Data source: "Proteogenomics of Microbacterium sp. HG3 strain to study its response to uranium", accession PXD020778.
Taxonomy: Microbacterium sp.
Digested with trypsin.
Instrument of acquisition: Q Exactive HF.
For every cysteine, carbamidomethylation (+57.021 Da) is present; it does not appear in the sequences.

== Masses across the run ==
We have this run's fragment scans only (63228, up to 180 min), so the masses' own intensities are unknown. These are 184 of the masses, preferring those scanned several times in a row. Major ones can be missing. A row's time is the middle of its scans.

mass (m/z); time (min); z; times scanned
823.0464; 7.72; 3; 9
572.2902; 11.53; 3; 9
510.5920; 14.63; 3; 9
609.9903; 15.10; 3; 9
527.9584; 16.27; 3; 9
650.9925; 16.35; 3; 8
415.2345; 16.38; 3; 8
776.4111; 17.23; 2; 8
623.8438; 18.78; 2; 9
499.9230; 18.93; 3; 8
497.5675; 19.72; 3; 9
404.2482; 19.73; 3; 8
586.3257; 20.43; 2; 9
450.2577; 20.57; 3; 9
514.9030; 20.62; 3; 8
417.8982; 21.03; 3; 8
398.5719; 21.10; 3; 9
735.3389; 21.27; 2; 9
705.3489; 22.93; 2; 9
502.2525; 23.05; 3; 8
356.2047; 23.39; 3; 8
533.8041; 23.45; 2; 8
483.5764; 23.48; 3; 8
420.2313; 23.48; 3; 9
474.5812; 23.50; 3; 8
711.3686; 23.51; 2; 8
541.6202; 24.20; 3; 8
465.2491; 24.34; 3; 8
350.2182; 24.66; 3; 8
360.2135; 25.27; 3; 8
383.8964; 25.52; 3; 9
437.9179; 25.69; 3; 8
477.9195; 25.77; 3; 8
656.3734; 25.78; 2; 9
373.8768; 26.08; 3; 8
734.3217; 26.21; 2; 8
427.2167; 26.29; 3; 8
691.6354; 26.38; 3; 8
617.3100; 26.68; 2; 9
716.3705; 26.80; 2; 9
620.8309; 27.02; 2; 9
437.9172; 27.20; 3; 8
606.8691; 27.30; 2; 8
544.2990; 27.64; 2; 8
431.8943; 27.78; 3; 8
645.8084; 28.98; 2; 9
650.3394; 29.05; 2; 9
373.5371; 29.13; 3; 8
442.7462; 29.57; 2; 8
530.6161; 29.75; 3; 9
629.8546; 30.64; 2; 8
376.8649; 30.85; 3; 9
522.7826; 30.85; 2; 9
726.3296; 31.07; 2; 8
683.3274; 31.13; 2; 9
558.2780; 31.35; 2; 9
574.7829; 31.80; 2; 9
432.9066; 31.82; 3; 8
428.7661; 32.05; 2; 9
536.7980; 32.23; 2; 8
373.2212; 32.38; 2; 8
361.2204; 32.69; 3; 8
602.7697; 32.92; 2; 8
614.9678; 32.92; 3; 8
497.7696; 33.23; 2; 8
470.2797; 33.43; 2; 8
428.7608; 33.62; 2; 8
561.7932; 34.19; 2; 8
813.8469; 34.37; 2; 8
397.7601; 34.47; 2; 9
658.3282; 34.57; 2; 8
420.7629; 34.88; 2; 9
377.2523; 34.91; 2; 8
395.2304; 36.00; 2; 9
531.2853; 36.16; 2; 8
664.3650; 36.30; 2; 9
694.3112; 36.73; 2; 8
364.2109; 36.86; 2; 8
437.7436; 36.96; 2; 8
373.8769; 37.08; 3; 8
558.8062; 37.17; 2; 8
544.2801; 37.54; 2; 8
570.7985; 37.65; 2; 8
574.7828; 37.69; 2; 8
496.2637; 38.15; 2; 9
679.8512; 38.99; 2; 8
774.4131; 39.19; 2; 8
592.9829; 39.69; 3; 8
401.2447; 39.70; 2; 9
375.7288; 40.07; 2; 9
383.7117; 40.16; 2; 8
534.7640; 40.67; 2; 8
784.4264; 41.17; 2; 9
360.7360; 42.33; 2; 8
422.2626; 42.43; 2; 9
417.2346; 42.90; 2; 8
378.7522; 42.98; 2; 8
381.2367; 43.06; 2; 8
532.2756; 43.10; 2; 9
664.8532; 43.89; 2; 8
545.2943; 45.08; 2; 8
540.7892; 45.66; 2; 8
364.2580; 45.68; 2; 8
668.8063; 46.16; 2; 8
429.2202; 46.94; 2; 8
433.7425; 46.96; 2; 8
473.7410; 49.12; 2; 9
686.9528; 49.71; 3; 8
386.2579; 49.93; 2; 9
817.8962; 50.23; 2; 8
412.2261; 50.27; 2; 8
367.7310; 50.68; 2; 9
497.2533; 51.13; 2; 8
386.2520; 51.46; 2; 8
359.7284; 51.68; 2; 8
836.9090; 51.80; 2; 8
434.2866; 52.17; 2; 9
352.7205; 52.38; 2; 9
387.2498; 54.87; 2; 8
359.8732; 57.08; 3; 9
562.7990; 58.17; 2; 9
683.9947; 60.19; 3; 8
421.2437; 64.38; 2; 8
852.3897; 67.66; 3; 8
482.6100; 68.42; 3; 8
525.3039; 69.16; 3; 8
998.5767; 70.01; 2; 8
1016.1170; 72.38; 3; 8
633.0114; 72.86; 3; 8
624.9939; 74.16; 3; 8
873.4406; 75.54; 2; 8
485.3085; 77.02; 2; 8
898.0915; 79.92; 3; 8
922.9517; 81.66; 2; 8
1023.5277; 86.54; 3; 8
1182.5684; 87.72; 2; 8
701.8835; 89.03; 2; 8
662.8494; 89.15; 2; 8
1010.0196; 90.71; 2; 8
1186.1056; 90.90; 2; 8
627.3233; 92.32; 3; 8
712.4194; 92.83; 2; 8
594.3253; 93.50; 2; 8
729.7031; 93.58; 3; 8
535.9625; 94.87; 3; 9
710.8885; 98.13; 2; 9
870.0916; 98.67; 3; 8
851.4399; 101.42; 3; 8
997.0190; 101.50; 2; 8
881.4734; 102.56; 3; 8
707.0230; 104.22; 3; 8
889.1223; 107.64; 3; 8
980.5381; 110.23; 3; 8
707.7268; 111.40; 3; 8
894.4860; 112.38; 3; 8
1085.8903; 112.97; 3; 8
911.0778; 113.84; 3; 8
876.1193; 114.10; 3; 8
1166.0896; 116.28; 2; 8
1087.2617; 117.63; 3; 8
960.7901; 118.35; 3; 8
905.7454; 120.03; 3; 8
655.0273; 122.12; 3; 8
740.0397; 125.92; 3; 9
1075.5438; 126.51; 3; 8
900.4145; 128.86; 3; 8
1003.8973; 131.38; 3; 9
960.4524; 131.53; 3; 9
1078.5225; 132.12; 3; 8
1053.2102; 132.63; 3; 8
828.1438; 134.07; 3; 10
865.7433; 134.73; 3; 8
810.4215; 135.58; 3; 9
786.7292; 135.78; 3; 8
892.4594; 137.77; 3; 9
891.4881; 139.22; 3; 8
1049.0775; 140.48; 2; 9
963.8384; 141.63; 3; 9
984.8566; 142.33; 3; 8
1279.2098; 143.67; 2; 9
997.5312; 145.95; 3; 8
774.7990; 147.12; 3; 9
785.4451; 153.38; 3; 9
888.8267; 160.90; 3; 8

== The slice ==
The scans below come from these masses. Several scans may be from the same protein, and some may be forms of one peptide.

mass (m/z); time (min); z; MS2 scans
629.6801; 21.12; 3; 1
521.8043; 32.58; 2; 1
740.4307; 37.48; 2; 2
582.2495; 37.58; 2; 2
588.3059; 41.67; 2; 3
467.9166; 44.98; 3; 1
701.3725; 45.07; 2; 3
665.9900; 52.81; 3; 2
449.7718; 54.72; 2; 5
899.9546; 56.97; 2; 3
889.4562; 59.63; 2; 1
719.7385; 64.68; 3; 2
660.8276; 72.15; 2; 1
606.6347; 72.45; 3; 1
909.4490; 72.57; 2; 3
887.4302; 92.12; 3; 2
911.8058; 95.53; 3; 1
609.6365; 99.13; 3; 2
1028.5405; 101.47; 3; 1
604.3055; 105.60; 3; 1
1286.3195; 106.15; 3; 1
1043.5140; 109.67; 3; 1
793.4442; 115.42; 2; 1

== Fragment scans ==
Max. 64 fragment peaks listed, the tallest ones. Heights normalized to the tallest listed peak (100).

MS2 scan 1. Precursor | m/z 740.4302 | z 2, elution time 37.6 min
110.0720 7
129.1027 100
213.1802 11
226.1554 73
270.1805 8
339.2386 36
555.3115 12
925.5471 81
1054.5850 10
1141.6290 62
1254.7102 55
Marked peaks:
b_2 226.1554
b_3 339.2386
b_5 555.3115
y_8 925.5471
y_9 1054.5850
y_10 1141.6290
y_11 1254.7102
Leading candidate: PKISEPLTQTLPR (confidence 0.90)

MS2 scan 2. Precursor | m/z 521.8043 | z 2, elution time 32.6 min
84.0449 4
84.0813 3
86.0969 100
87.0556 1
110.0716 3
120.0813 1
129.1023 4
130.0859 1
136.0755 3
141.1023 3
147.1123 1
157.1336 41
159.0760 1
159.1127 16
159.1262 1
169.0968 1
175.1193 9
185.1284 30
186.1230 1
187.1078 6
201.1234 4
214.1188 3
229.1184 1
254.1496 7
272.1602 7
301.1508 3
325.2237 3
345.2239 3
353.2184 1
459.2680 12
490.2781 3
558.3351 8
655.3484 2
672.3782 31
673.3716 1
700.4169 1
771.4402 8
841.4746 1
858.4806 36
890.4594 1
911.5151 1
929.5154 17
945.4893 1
Marked peaks:
L/I immonium 86.0969
N immonium 87.0556
a_2 157.1336
int(AS) 159.0760
int(SV-28) 159.1127
int(SV-18) 169.0968
y_1 175.1193
b_2 185.1284
int(VN-28) 186.1230
int(SV) 187.1078
int(VN) 214.1188
b_3-18 254.1496
b_3 272.1602
int(SVN) 301.1508
y_3 345.2239
b_4-18 353.2184
y_4 459.2680
y_5 558.3351
y_6-17 655.3484
y_6 672.3782
y_7 771.4402
y_8 858.4806
y_9 929.5154
Leading candidate: IASVNVNGIR (confidence 0.99)

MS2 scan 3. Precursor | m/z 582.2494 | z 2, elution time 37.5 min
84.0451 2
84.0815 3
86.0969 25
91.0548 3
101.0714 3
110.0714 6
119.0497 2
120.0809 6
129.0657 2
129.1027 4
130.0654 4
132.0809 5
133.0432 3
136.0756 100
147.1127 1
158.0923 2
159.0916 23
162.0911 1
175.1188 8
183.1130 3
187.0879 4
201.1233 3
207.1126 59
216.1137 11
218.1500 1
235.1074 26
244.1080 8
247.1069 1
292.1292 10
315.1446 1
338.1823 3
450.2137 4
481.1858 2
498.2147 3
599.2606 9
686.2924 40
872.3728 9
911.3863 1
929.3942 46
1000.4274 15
Marked peaks:
int(AG-28) 101.0714
int(AG) 129.0657
C(cam) immonium 133.0432
Y immonium 136.0756
y_1-17 158.0923
W immonium 159.0916
y_1 175.1188
a_2 207.1126
int(GW-28) 216.1137
b_2 235.1074
int(GW) 244.1080
b_3 292.1292
int(AGW) 315.1446
y_2 338.1823
y_3-17 481.1858
y_3 498.2147
y_4 599.2606
y_5 686.2924
y_6 872.3728
y_7-18 911.3863
y_7 929.3942
y_8 1000.4274
Leading candidate: YAGWSTCYR (confidence 0.99)
Protein: Serine--tRNA ligase (serS, A0A4Y4B7L3, Microbacterium maritypicum)

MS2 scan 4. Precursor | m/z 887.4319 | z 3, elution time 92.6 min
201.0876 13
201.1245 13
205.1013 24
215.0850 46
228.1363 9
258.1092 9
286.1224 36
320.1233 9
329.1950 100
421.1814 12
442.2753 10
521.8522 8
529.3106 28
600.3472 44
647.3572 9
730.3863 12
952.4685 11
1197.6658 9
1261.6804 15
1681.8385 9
Marked peaks: -
Leading candidate: unassigned
Seems to contain ions of: GAVPFTYTGDLGQYDEDDIASIPGR [z=3] - b_3 228.1363, y_3 329.1950, y_4 442.2753, y_5 529.3106, y_6 600.3472

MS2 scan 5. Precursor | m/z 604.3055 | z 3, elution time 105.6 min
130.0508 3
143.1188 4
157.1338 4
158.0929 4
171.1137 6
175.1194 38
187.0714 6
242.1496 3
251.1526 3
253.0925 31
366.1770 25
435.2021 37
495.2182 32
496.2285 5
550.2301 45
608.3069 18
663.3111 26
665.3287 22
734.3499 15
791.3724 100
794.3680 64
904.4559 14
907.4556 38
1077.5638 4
Marked peaks:
int(LG-28) 143.1188
y_1-17 158.0929
int(LG) 171.1137
y_1 175.1194
int(GE) 187.0714
int(LGA) 242.1496
int(HL) 251.1526
b_2 253.0925
b_3 366.1770
y_3 435.2021
b_4 495.2182
y_4 550.2301
b_5 608.3069
y_5 663.3111
b_6 665.3287
y_6 734.3499
y_7 791.3724
b_7 794.3680
y_8 904.4559
b_8 907.4556
b_10 1077.5638
Leading candidate: DHLELGELLGAIDMER (confidence 0.65); or DHLEIGEILGAIDMER (confidence 0.20); or DHLEIGELLGAIDMER (confidence 0.10)
Leucine and isoleucine cannot be told apart here.
Protein: Serine--tRNA ligase (serS, A0A4Y4B7L3, Microbacterium maritypicum)

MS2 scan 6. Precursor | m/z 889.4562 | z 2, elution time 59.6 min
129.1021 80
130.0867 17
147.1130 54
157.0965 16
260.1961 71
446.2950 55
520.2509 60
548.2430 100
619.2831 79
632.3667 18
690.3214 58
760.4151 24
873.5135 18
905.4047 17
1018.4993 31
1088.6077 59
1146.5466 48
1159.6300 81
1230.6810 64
Marked peaks:
y_1-18 129.1021
y_1-17 130.0867
y_1 147.1130
y_2 260.1961
y_4 446.2950
a_5 520.2509
b_5 548.2430
b_6 619.2831
y_6 632.3667
b_7 690.3214
y_8 760.4151
y_9 873.5135
b_9 905.4047
b_10 1018.4993
y_11 1088.6077
b_12 1146.5466
y_12 1159.6300
y_13 1230.6810
Leading candidate: [Gln->pyro-Glu]-QAIDHAASQLGAGESVIK (confidence 0.99)

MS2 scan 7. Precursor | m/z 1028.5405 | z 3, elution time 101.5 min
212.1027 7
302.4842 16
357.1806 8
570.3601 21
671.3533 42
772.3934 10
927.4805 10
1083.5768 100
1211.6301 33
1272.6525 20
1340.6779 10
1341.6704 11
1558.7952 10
Marked peaks:
y_8 772.3934
y_11 1083.5768
y_13 1211.6301
b_12 1272.6525
y_14 1340.6779
y_14 iso1 1341.6704
Leading candidate: TRVGPFDVTEAVGLDALEGAPTLTPGEAAAR at M+2 (confidence 0.60); or anything else (confidence 0.40)

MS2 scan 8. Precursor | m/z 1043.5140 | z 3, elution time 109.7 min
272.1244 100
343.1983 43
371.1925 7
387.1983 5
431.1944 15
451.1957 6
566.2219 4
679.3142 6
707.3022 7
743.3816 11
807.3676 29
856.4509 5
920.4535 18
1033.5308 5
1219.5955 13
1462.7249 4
Marked peaks:
b_3 272.1244
a_4 343.1983
b_4 371.1925
y_3-64 387.1983
int(PAFD) 431.1944
y_3 451.1957
y_4 566.2219
y_5 679.3142
int(PAFDFE) 707.3022
y_7 807.3676
y_15^2 856.4509
y_8 920.4535
y_9 1033.5308
y_11 1219.5955
Leading candidate: VGDVPAFDFEPKDHLELGELLGAIDM[Oxidation]ER (confidence 0.90)
Protein: Serine--tRNA ligase (serS, A0A4Y4B7L3, Microbacterium maritypicum)

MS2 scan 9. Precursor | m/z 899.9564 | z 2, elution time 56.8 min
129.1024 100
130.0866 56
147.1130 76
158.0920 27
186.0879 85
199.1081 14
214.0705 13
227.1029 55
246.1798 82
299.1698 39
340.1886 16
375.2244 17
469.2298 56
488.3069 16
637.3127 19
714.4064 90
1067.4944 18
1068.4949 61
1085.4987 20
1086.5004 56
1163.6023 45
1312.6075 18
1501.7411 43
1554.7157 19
Marked peaks:
y_1-18 129.1024
y_1-17 130.0866
y_1 147.1130
a_2 158.0920
b_2 186.0879
int(PE-28) 199.1081
int(PE) 227.1029
y_2 246.1798
b_3 299.1698
int(PEL) 340.1886
y_3 375.2244
int(PELE) 469.2298
y_4 488.3069
b_6 637.3127
y_6 714.4064
b_10-18 1067.4944
b_10-17 1068.4949
b_10 1085.4987
Leading candidate: NAISNHFDSVPELEVK (confidence 0.99)

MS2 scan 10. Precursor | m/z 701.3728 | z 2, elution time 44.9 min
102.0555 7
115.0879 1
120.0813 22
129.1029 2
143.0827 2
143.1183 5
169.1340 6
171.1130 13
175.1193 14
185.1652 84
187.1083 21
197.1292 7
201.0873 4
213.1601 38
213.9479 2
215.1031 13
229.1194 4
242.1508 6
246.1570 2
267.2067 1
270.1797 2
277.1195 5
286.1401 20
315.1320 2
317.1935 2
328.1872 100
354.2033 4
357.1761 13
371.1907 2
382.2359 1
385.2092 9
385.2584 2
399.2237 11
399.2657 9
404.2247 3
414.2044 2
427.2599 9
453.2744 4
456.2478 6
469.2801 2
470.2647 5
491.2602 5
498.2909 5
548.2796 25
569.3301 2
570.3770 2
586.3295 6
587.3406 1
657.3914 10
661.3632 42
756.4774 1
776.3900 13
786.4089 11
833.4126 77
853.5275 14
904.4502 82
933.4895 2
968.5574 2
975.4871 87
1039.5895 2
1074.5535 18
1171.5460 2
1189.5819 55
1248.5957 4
Marked peaks:
int(AA-28) 115.0879
int(AA) 143.0827
int(VA-28) 143.1183
int(VA) 171.1130
y_1 175.1193
a_2 185.1652
int(DV-28) 187.1083
b_2 213.1601
int(DV) 215.1031
int(ID) 229.1194
int(VAA) 242.1508
y_2 246.1570
int(DVA) 286.1401
int(AAGD) 315.1320
y_3 317.1935
b_3 328.1872
int(DVAA) 357.1761
int(IDVA) 399.2237
y_4 404.2247
b_4 427.2599
y_5 491.2602
b_5 498.2909
y_6 548.2796
b_6 569.3301
y_7 661.3632
y_8 776.3900
y_9 833.4126
y_10 904.4502
y_11 975.4871
y_12 1074.5535
y_13 1189.5819
Leading candidate: VIDVAAGDLGSSAAR (confidence 0.99)
Protein: Serine--tRNA ligase (serS, A0A4Y4B7L3, Microbacterium maritypicum)
Another precursor seems to contribute: RASSALAEFEADPVSGKPIR [z=3] - y_3 385.2584, y_5 570.3770, b_6 586.3295, y_7 756.4774, b_8 786.4089, y_8 853.5275, y_9 968.5574, y_10 1039.5895, b_12 1248.5957

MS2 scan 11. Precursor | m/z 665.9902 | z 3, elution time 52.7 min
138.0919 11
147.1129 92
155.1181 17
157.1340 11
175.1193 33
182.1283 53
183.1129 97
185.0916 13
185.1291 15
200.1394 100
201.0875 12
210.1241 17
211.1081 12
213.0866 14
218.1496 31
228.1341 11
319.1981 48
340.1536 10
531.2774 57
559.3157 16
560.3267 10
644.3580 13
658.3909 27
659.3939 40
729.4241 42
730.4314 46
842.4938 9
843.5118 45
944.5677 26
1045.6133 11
Marked peaks: -
Leading candidate: no confident match

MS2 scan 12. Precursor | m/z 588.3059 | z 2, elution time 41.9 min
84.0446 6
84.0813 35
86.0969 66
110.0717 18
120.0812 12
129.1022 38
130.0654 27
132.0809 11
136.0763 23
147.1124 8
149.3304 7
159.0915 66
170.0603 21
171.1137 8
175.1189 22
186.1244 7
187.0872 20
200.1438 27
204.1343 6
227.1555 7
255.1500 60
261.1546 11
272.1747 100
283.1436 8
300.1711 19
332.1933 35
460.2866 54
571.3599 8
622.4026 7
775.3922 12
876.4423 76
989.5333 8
Marked peaks:
K-17 immonium 84.0813
L/I immonium 86.0969
y_1-18 129.1022
y_1 147.1124
W immonium 159.0915
int(AV) 171.1137
y_2-18 186.1244
y_2 204.1343
y_3 261.1546
a_2 272.1747
b_2 300.1711
y_4 332.1933
y_9 775.3922
y_10 876.4423
y_11 989.5333
Leading candidate: WLTGTDAVAGGK (confidence 0.99)

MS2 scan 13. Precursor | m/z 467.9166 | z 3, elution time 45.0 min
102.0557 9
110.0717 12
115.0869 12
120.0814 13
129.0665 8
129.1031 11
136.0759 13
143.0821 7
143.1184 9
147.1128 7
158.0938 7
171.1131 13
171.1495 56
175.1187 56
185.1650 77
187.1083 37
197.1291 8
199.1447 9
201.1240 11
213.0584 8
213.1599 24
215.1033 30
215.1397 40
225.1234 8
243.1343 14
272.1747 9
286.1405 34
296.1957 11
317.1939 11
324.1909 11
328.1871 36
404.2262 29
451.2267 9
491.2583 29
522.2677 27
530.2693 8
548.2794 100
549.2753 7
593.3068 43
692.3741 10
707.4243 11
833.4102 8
Same neutral mass as scan 10, in a different charge state and at about the same time. Recurring here: that scan's b_2, b_3, y_1, y_3, y_4, y_5, y_6 and y_9.
Marked peaks:
int(AA-28) 115.0869
int(AG) 129.0665
int(AA) 143.0821
int(VA-28) 143.1184
y_1-17 158.0938
int(VA) 171.1131
y_1 175.1187
a_2 185.1650
int(DV-28) 187.1083
b_2 213.1599
int(DV) 215.1033
int(DVA) 286.1405
y_3 317.1939
b_3 328.1871
y_4 404.2262
y_5 491.2583
y_6-18 530.2693
y_6 548.2794
y_9 833.4102
Leading candidate: VIDVAAGDLGSSAAR (confidence 0.99)
Protein: Serine--tRNA ligase (serS, A0A4Y4B7L3, Microbacterium maritypicum)

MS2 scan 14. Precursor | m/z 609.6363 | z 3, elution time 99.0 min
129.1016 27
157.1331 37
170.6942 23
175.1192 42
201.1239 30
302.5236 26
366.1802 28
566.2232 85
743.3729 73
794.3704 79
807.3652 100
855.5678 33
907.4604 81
Marked peaks:
y_1 175.1192
b_3 366.1802
y_4 566.2232
y_7-64 743.3729
b_7 794.3704
y_7 807.3652
b_8 907.4604
Leading candidate: DHLELGELLGAIDM[Oxidation]ER (confidence 0.60); or DHLEIGEILGAIDM[Oxidation]ER (confidence 0.20); or DHLEIGELLGAIDM[Oxidation]ER (confidence 0.10)
Leucine and isoleucine cannot be told apart here.
Protein: Serine--tRNA ligase (serS, A0A4Y4B7L3, Microbacterium maritypicum)

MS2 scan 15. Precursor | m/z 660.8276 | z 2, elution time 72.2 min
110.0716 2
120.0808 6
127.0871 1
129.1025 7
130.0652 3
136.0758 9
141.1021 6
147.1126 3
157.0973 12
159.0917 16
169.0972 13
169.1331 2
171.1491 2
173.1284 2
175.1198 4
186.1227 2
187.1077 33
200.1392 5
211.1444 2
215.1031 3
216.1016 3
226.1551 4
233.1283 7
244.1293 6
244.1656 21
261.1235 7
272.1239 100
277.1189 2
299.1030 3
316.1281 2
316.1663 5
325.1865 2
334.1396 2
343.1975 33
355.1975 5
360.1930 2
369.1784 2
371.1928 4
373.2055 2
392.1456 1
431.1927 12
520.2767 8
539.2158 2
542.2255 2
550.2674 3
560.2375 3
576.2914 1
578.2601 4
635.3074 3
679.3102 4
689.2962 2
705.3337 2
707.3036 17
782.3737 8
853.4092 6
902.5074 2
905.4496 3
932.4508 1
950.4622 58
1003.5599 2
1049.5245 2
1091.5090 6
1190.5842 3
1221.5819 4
Marked peaks:
F immonium 120.0808
a_2 129.1025
int(PA-28) 141.1021
y_1 147.1126
b_2 157.0973
int(PA) 169.0972
y_2-18 226.1551
a_3 244.1293
y_2 244.1656
b_3 272.1239
int(FE) 277.1189
int(PAF) 316.1663
int(AFD) 334.1396
a_4 343.1975
y_3-18 355.1975
int(GDVP) 369.1784
b_4 371.1928
y_3 373.2055
int(DFE) 392.1456
int(PAFD) 431.1927
y_4 520.2767
int(FDFE) 539.2158
int(PAFDF) 578.2601
y_5 635.3074
int(PAFDFE) 707.3036
y_6 782.3737
y_7 853.4092
y_8-18 932.4508
y_8 950.4622
y_9 1049.5245
y_11 1221.5819
Leading candidate: VGDVPAFDFEPK (confidence 0.99)
Protein: Serine--tRNA ligase (serS, A0A4Y4B7L3, Microbacterium maritypicum)
Another precursor seems to contribute: DVWEPYVGESIEYTHR [z=3] - y_1 175.1198, b_2 215.1031, y_4 576.2914, y_5 705.3337, y_7 905.4496, y_9 1091.5090, y_10 1190.5842

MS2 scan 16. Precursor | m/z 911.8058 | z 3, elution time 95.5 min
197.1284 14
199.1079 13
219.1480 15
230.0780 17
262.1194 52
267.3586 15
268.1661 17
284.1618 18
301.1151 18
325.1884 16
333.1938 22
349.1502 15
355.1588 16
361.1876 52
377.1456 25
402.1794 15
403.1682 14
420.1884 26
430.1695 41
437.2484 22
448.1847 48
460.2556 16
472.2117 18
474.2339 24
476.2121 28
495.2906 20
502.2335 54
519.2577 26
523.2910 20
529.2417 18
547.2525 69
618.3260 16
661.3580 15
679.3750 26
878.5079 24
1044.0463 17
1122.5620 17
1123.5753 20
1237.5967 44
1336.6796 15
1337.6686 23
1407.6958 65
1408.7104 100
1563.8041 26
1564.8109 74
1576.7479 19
Marked peaks: -
Leading candidate: not identified
Seems to contain ions of: ADGGFVVPTGPGLGVAVDEDAIKEYVR [z=3] - b_4 301.1151, y_3 437.2484, b_5 448.1847, b_6 547.2525, y_7 878.5079, y_11 1336.6796, y_14 1563.8041

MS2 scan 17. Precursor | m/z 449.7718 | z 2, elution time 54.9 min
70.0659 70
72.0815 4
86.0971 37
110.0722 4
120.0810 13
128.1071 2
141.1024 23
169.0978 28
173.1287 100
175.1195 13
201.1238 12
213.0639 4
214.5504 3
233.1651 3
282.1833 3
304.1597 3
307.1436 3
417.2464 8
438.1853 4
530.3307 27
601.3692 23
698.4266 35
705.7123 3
Marked peaks:
P immonium 70.0659
L/I immonium 86.0971
int(PA-28) 141.1024
int(PA) 169.0978
a_2 173.1287
y_1 175.1195
b_2 201.1238
int(LPA) 282.1833
y_2 304.1597
y_3 417.2464
y_4 530.3307
y_5 601.3692
y_6 698.4266
Leading candidate: SLPALLER (confidence 0.99)
Protein: Uncharacterized protein (NMQ05_03870, A0ACD4B8X1, Microbacterium maritypicum)

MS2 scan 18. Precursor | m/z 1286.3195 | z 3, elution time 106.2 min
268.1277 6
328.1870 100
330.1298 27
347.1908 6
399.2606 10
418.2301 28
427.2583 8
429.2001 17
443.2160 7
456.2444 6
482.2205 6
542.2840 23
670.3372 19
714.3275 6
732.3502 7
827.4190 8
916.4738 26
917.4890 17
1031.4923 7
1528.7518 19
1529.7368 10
Marked peaks:
b_3 328.1870
int(DVD) 330.1298
y_3 347.1908
a_4 399.2606
y_4 418.2301
b_4 427.2583
int(VDVD) 429.2001
int(PSTVA) 456.2444
b_5 542.2840
y_7-18 714.3275
y_7 732.3502
b_8 827.4190
y_9 916.4738
y_10 1031.4923
y_14 1528.7518
Leading candidate: IVDVDPSTVAVDGPVYDRPVAYPTWIDALQADAAEK (confidence 0.90)

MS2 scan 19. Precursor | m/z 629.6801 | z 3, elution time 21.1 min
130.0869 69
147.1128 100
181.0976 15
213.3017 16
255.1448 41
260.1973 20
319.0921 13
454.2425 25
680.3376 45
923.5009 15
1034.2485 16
Marked peaks:
y_1-17 130.0869
y_1 147.1128
y_2 260.1973
b_4 454.2425
b_6 680.3376
y_8 923.5009
Leading candidate: RAPEPEKRPGFFSQIK (confidence 0.90)

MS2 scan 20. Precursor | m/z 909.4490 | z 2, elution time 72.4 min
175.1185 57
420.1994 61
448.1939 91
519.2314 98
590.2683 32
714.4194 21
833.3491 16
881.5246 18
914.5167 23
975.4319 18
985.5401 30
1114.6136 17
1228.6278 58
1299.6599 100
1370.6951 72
Marked peaks:
y_1 175.1185
a_4 420.1994
b_4 448.1939
b_5 519.2314
b_6 590.2683
y_8 714.4194
b_8 833.3491
y_10 914.5167
b_10 975.4319
y_11 985.5401
y_13 1228.6278
y_14 1299.6599
y_15 1370.6951
Leading candidate: [Gln->pyro-Glu]-QAQHAANEAAEAAAAALAR (confidence 0.90)
Protein: Serine--tRNA ligase (serS, A0A4Y4B7L3, Microbacterium maritypicum)

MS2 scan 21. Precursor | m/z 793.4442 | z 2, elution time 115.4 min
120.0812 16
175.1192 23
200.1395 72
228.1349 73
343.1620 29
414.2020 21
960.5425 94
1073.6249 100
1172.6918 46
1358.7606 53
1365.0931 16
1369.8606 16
Marked peaks:
y_1 175.1192
a_2 200.1395
b_2 228.1349
b_3 343.1620
b_4 414.2020
y_8 960.5425
y_9 1073.6249
y_10 1172.6918
y_12 1358.7606
Leading candidate: NLDAVLSETELLLR (confidence 0.90)

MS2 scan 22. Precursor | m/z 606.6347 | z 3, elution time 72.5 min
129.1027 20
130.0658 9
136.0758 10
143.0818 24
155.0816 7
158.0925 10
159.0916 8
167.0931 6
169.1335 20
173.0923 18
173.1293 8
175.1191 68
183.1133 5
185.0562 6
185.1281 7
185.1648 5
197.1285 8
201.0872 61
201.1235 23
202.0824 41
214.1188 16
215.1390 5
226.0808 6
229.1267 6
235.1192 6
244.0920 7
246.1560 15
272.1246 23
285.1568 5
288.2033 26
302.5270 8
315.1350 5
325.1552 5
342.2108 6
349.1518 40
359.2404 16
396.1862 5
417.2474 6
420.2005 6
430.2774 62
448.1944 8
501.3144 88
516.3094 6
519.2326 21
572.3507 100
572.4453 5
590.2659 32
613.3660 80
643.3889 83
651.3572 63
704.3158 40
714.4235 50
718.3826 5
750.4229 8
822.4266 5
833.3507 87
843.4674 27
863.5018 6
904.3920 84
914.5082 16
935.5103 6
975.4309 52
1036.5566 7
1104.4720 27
Same neutral mass as scan 20, at another charge and at about the same time. Recurring here: that scan's b_4, b_5, b_6, b_8, b_10, y_1, y_8 and y_10.
Marked peaks:
int(AA) 143.0818
a_2 155.0816
y_1-17 158.0925
int(EA-28) 173.0923
y_1 175.1191
int(AL) 185.1281
int(EA) 201.0872
int(AAA) 214.1188
int(NE-18) 226.0808
y_2-17 229.1267
int(NE) 244.0920
y_2 246.1560
int(EAA) 272.1246
int(AAAA) 285.1568
y_3-17 342.2108
y_3 359.2404
a_4 420.2005
y_4 430.2774
b_4 448.1944
y_5 501.3144
b_5 519.2326
y_6 572.3507
b_6 590.2659
y_7 643.3889
b_7 704.3158
y_8 714.4235
b_8 833.3507
y_9 843.4674
b_9 904.3920
y_10 914.5082
b_10 975.4309
b_11 1104.4720
Leading candidate: [Gln->pyro-Glu]-QAQHAANEAAEAAAAALAR (confidence 0.99)
Protein: Serine--tRNA ligase (serS, A0A4Y4B7L3, Microbacterium maritypicum)

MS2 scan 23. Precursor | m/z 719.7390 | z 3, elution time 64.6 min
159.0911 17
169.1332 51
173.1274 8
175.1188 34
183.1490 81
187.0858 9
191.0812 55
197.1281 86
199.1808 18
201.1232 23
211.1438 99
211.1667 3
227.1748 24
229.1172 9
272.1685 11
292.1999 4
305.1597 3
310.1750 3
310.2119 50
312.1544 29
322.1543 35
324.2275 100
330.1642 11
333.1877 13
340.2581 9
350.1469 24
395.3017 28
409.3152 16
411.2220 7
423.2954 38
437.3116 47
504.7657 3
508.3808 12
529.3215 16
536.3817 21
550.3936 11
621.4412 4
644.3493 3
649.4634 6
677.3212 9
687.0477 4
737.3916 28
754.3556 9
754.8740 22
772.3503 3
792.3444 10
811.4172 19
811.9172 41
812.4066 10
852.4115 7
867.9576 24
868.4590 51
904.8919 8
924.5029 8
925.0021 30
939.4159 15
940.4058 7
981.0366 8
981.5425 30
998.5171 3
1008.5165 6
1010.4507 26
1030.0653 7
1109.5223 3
Marked peaks:
a_2 169.1332
y_1 175.1188
b_2 197.1281
b_3-18 292.1999
y_2-17 305.1597
b_3 310.2119
int(PLL) 324.2275
int(LLL) 340.2581
a_4 395.3017
b_4 423.2954
int(PLLL) 437.3116
y_9^2 504.7657
a_5 508.3808
b_5 536.3817
int(PLLLI) 550.3936
b_6 649.4634
y_7 737.3916
y_14^2 754.8740
y_15^2 811.4172
y_8 852.4115
y_16^2 867.9576
y_17^2 924.5029
y_18^2 981.0366
y_9 1008.5165
Leading candidate: VPLLLIAGEKDRDAGTVSFR (confidence 0.90)

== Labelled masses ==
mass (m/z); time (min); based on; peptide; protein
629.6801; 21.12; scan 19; RAPEPEKRPGFFSQIK; -
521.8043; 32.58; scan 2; IASVNVNGIR; -
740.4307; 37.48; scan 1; PKISEPLTQTLPR; -
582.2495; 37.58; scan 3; YAGWSTCYR; serS
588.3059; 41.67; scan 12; WLTGTDAVAGGK; -
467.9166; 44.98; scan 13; VIDVAAGDLGSSAAR; serS
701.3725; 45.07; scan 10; VIDVAAGDLGSSAAR; serS
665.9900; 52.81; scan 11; not assigned; -
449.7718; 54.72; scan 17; SLPALLER; Uncharacterized protein (A0ACD4B8X1)
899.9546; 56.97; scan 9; NAISNHFDSVPELEVK; -
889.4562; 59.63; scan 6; [Gln->pyro-Glu]-QAIDHAASQLGAGESVIK; -
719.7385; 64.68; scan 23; VPLLLIAGEKDRDAGTVSFR; -
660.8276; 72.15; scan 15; VGDVPAFDFEPK; serS
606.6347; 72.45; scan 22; [Gln->pyro-Glu]-QAQHAANEAAEAAAAALAR; serS
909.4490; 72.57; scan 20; [Gln->pyro-Glu]-QAQHAANEAAEAAAAALAR; serS
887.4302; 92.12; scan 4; not assigned; -
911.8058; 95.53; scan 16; not assigned; -
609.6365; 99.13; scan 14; DHLELGELLGAIDM[Oxidation]ER (I or L uncertain); serS
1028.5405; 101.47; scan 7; TRVGPFDVTEAVGLDALEGAPTLTPGEAAAR at M+2 (uncertain); -
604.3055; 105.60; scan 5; DHLELGELLGAIDMER (I or L uncertain); serS
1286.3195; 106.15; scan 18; IVDVDPSTVAVDGPVYDRPVAYPTWIDALQADAAEK; -
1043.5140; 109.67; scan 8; VGDVPAFDFEPKDHLELGELLGAIDM[Oxidation]ER; serS
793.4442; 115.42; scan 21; NLDAVLSETELLLR; -

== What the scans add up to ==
- Scans 3, 5, 8, 10, 13, 14, 15, 20 and 22: 6 peptides of Serine--tRNA ligase (serS, A0A4Y4B7L3, Microbacterium maritypicum). These scans cover residues 83-101, 124-151, 251-259 and 316-330 of its 438 residues.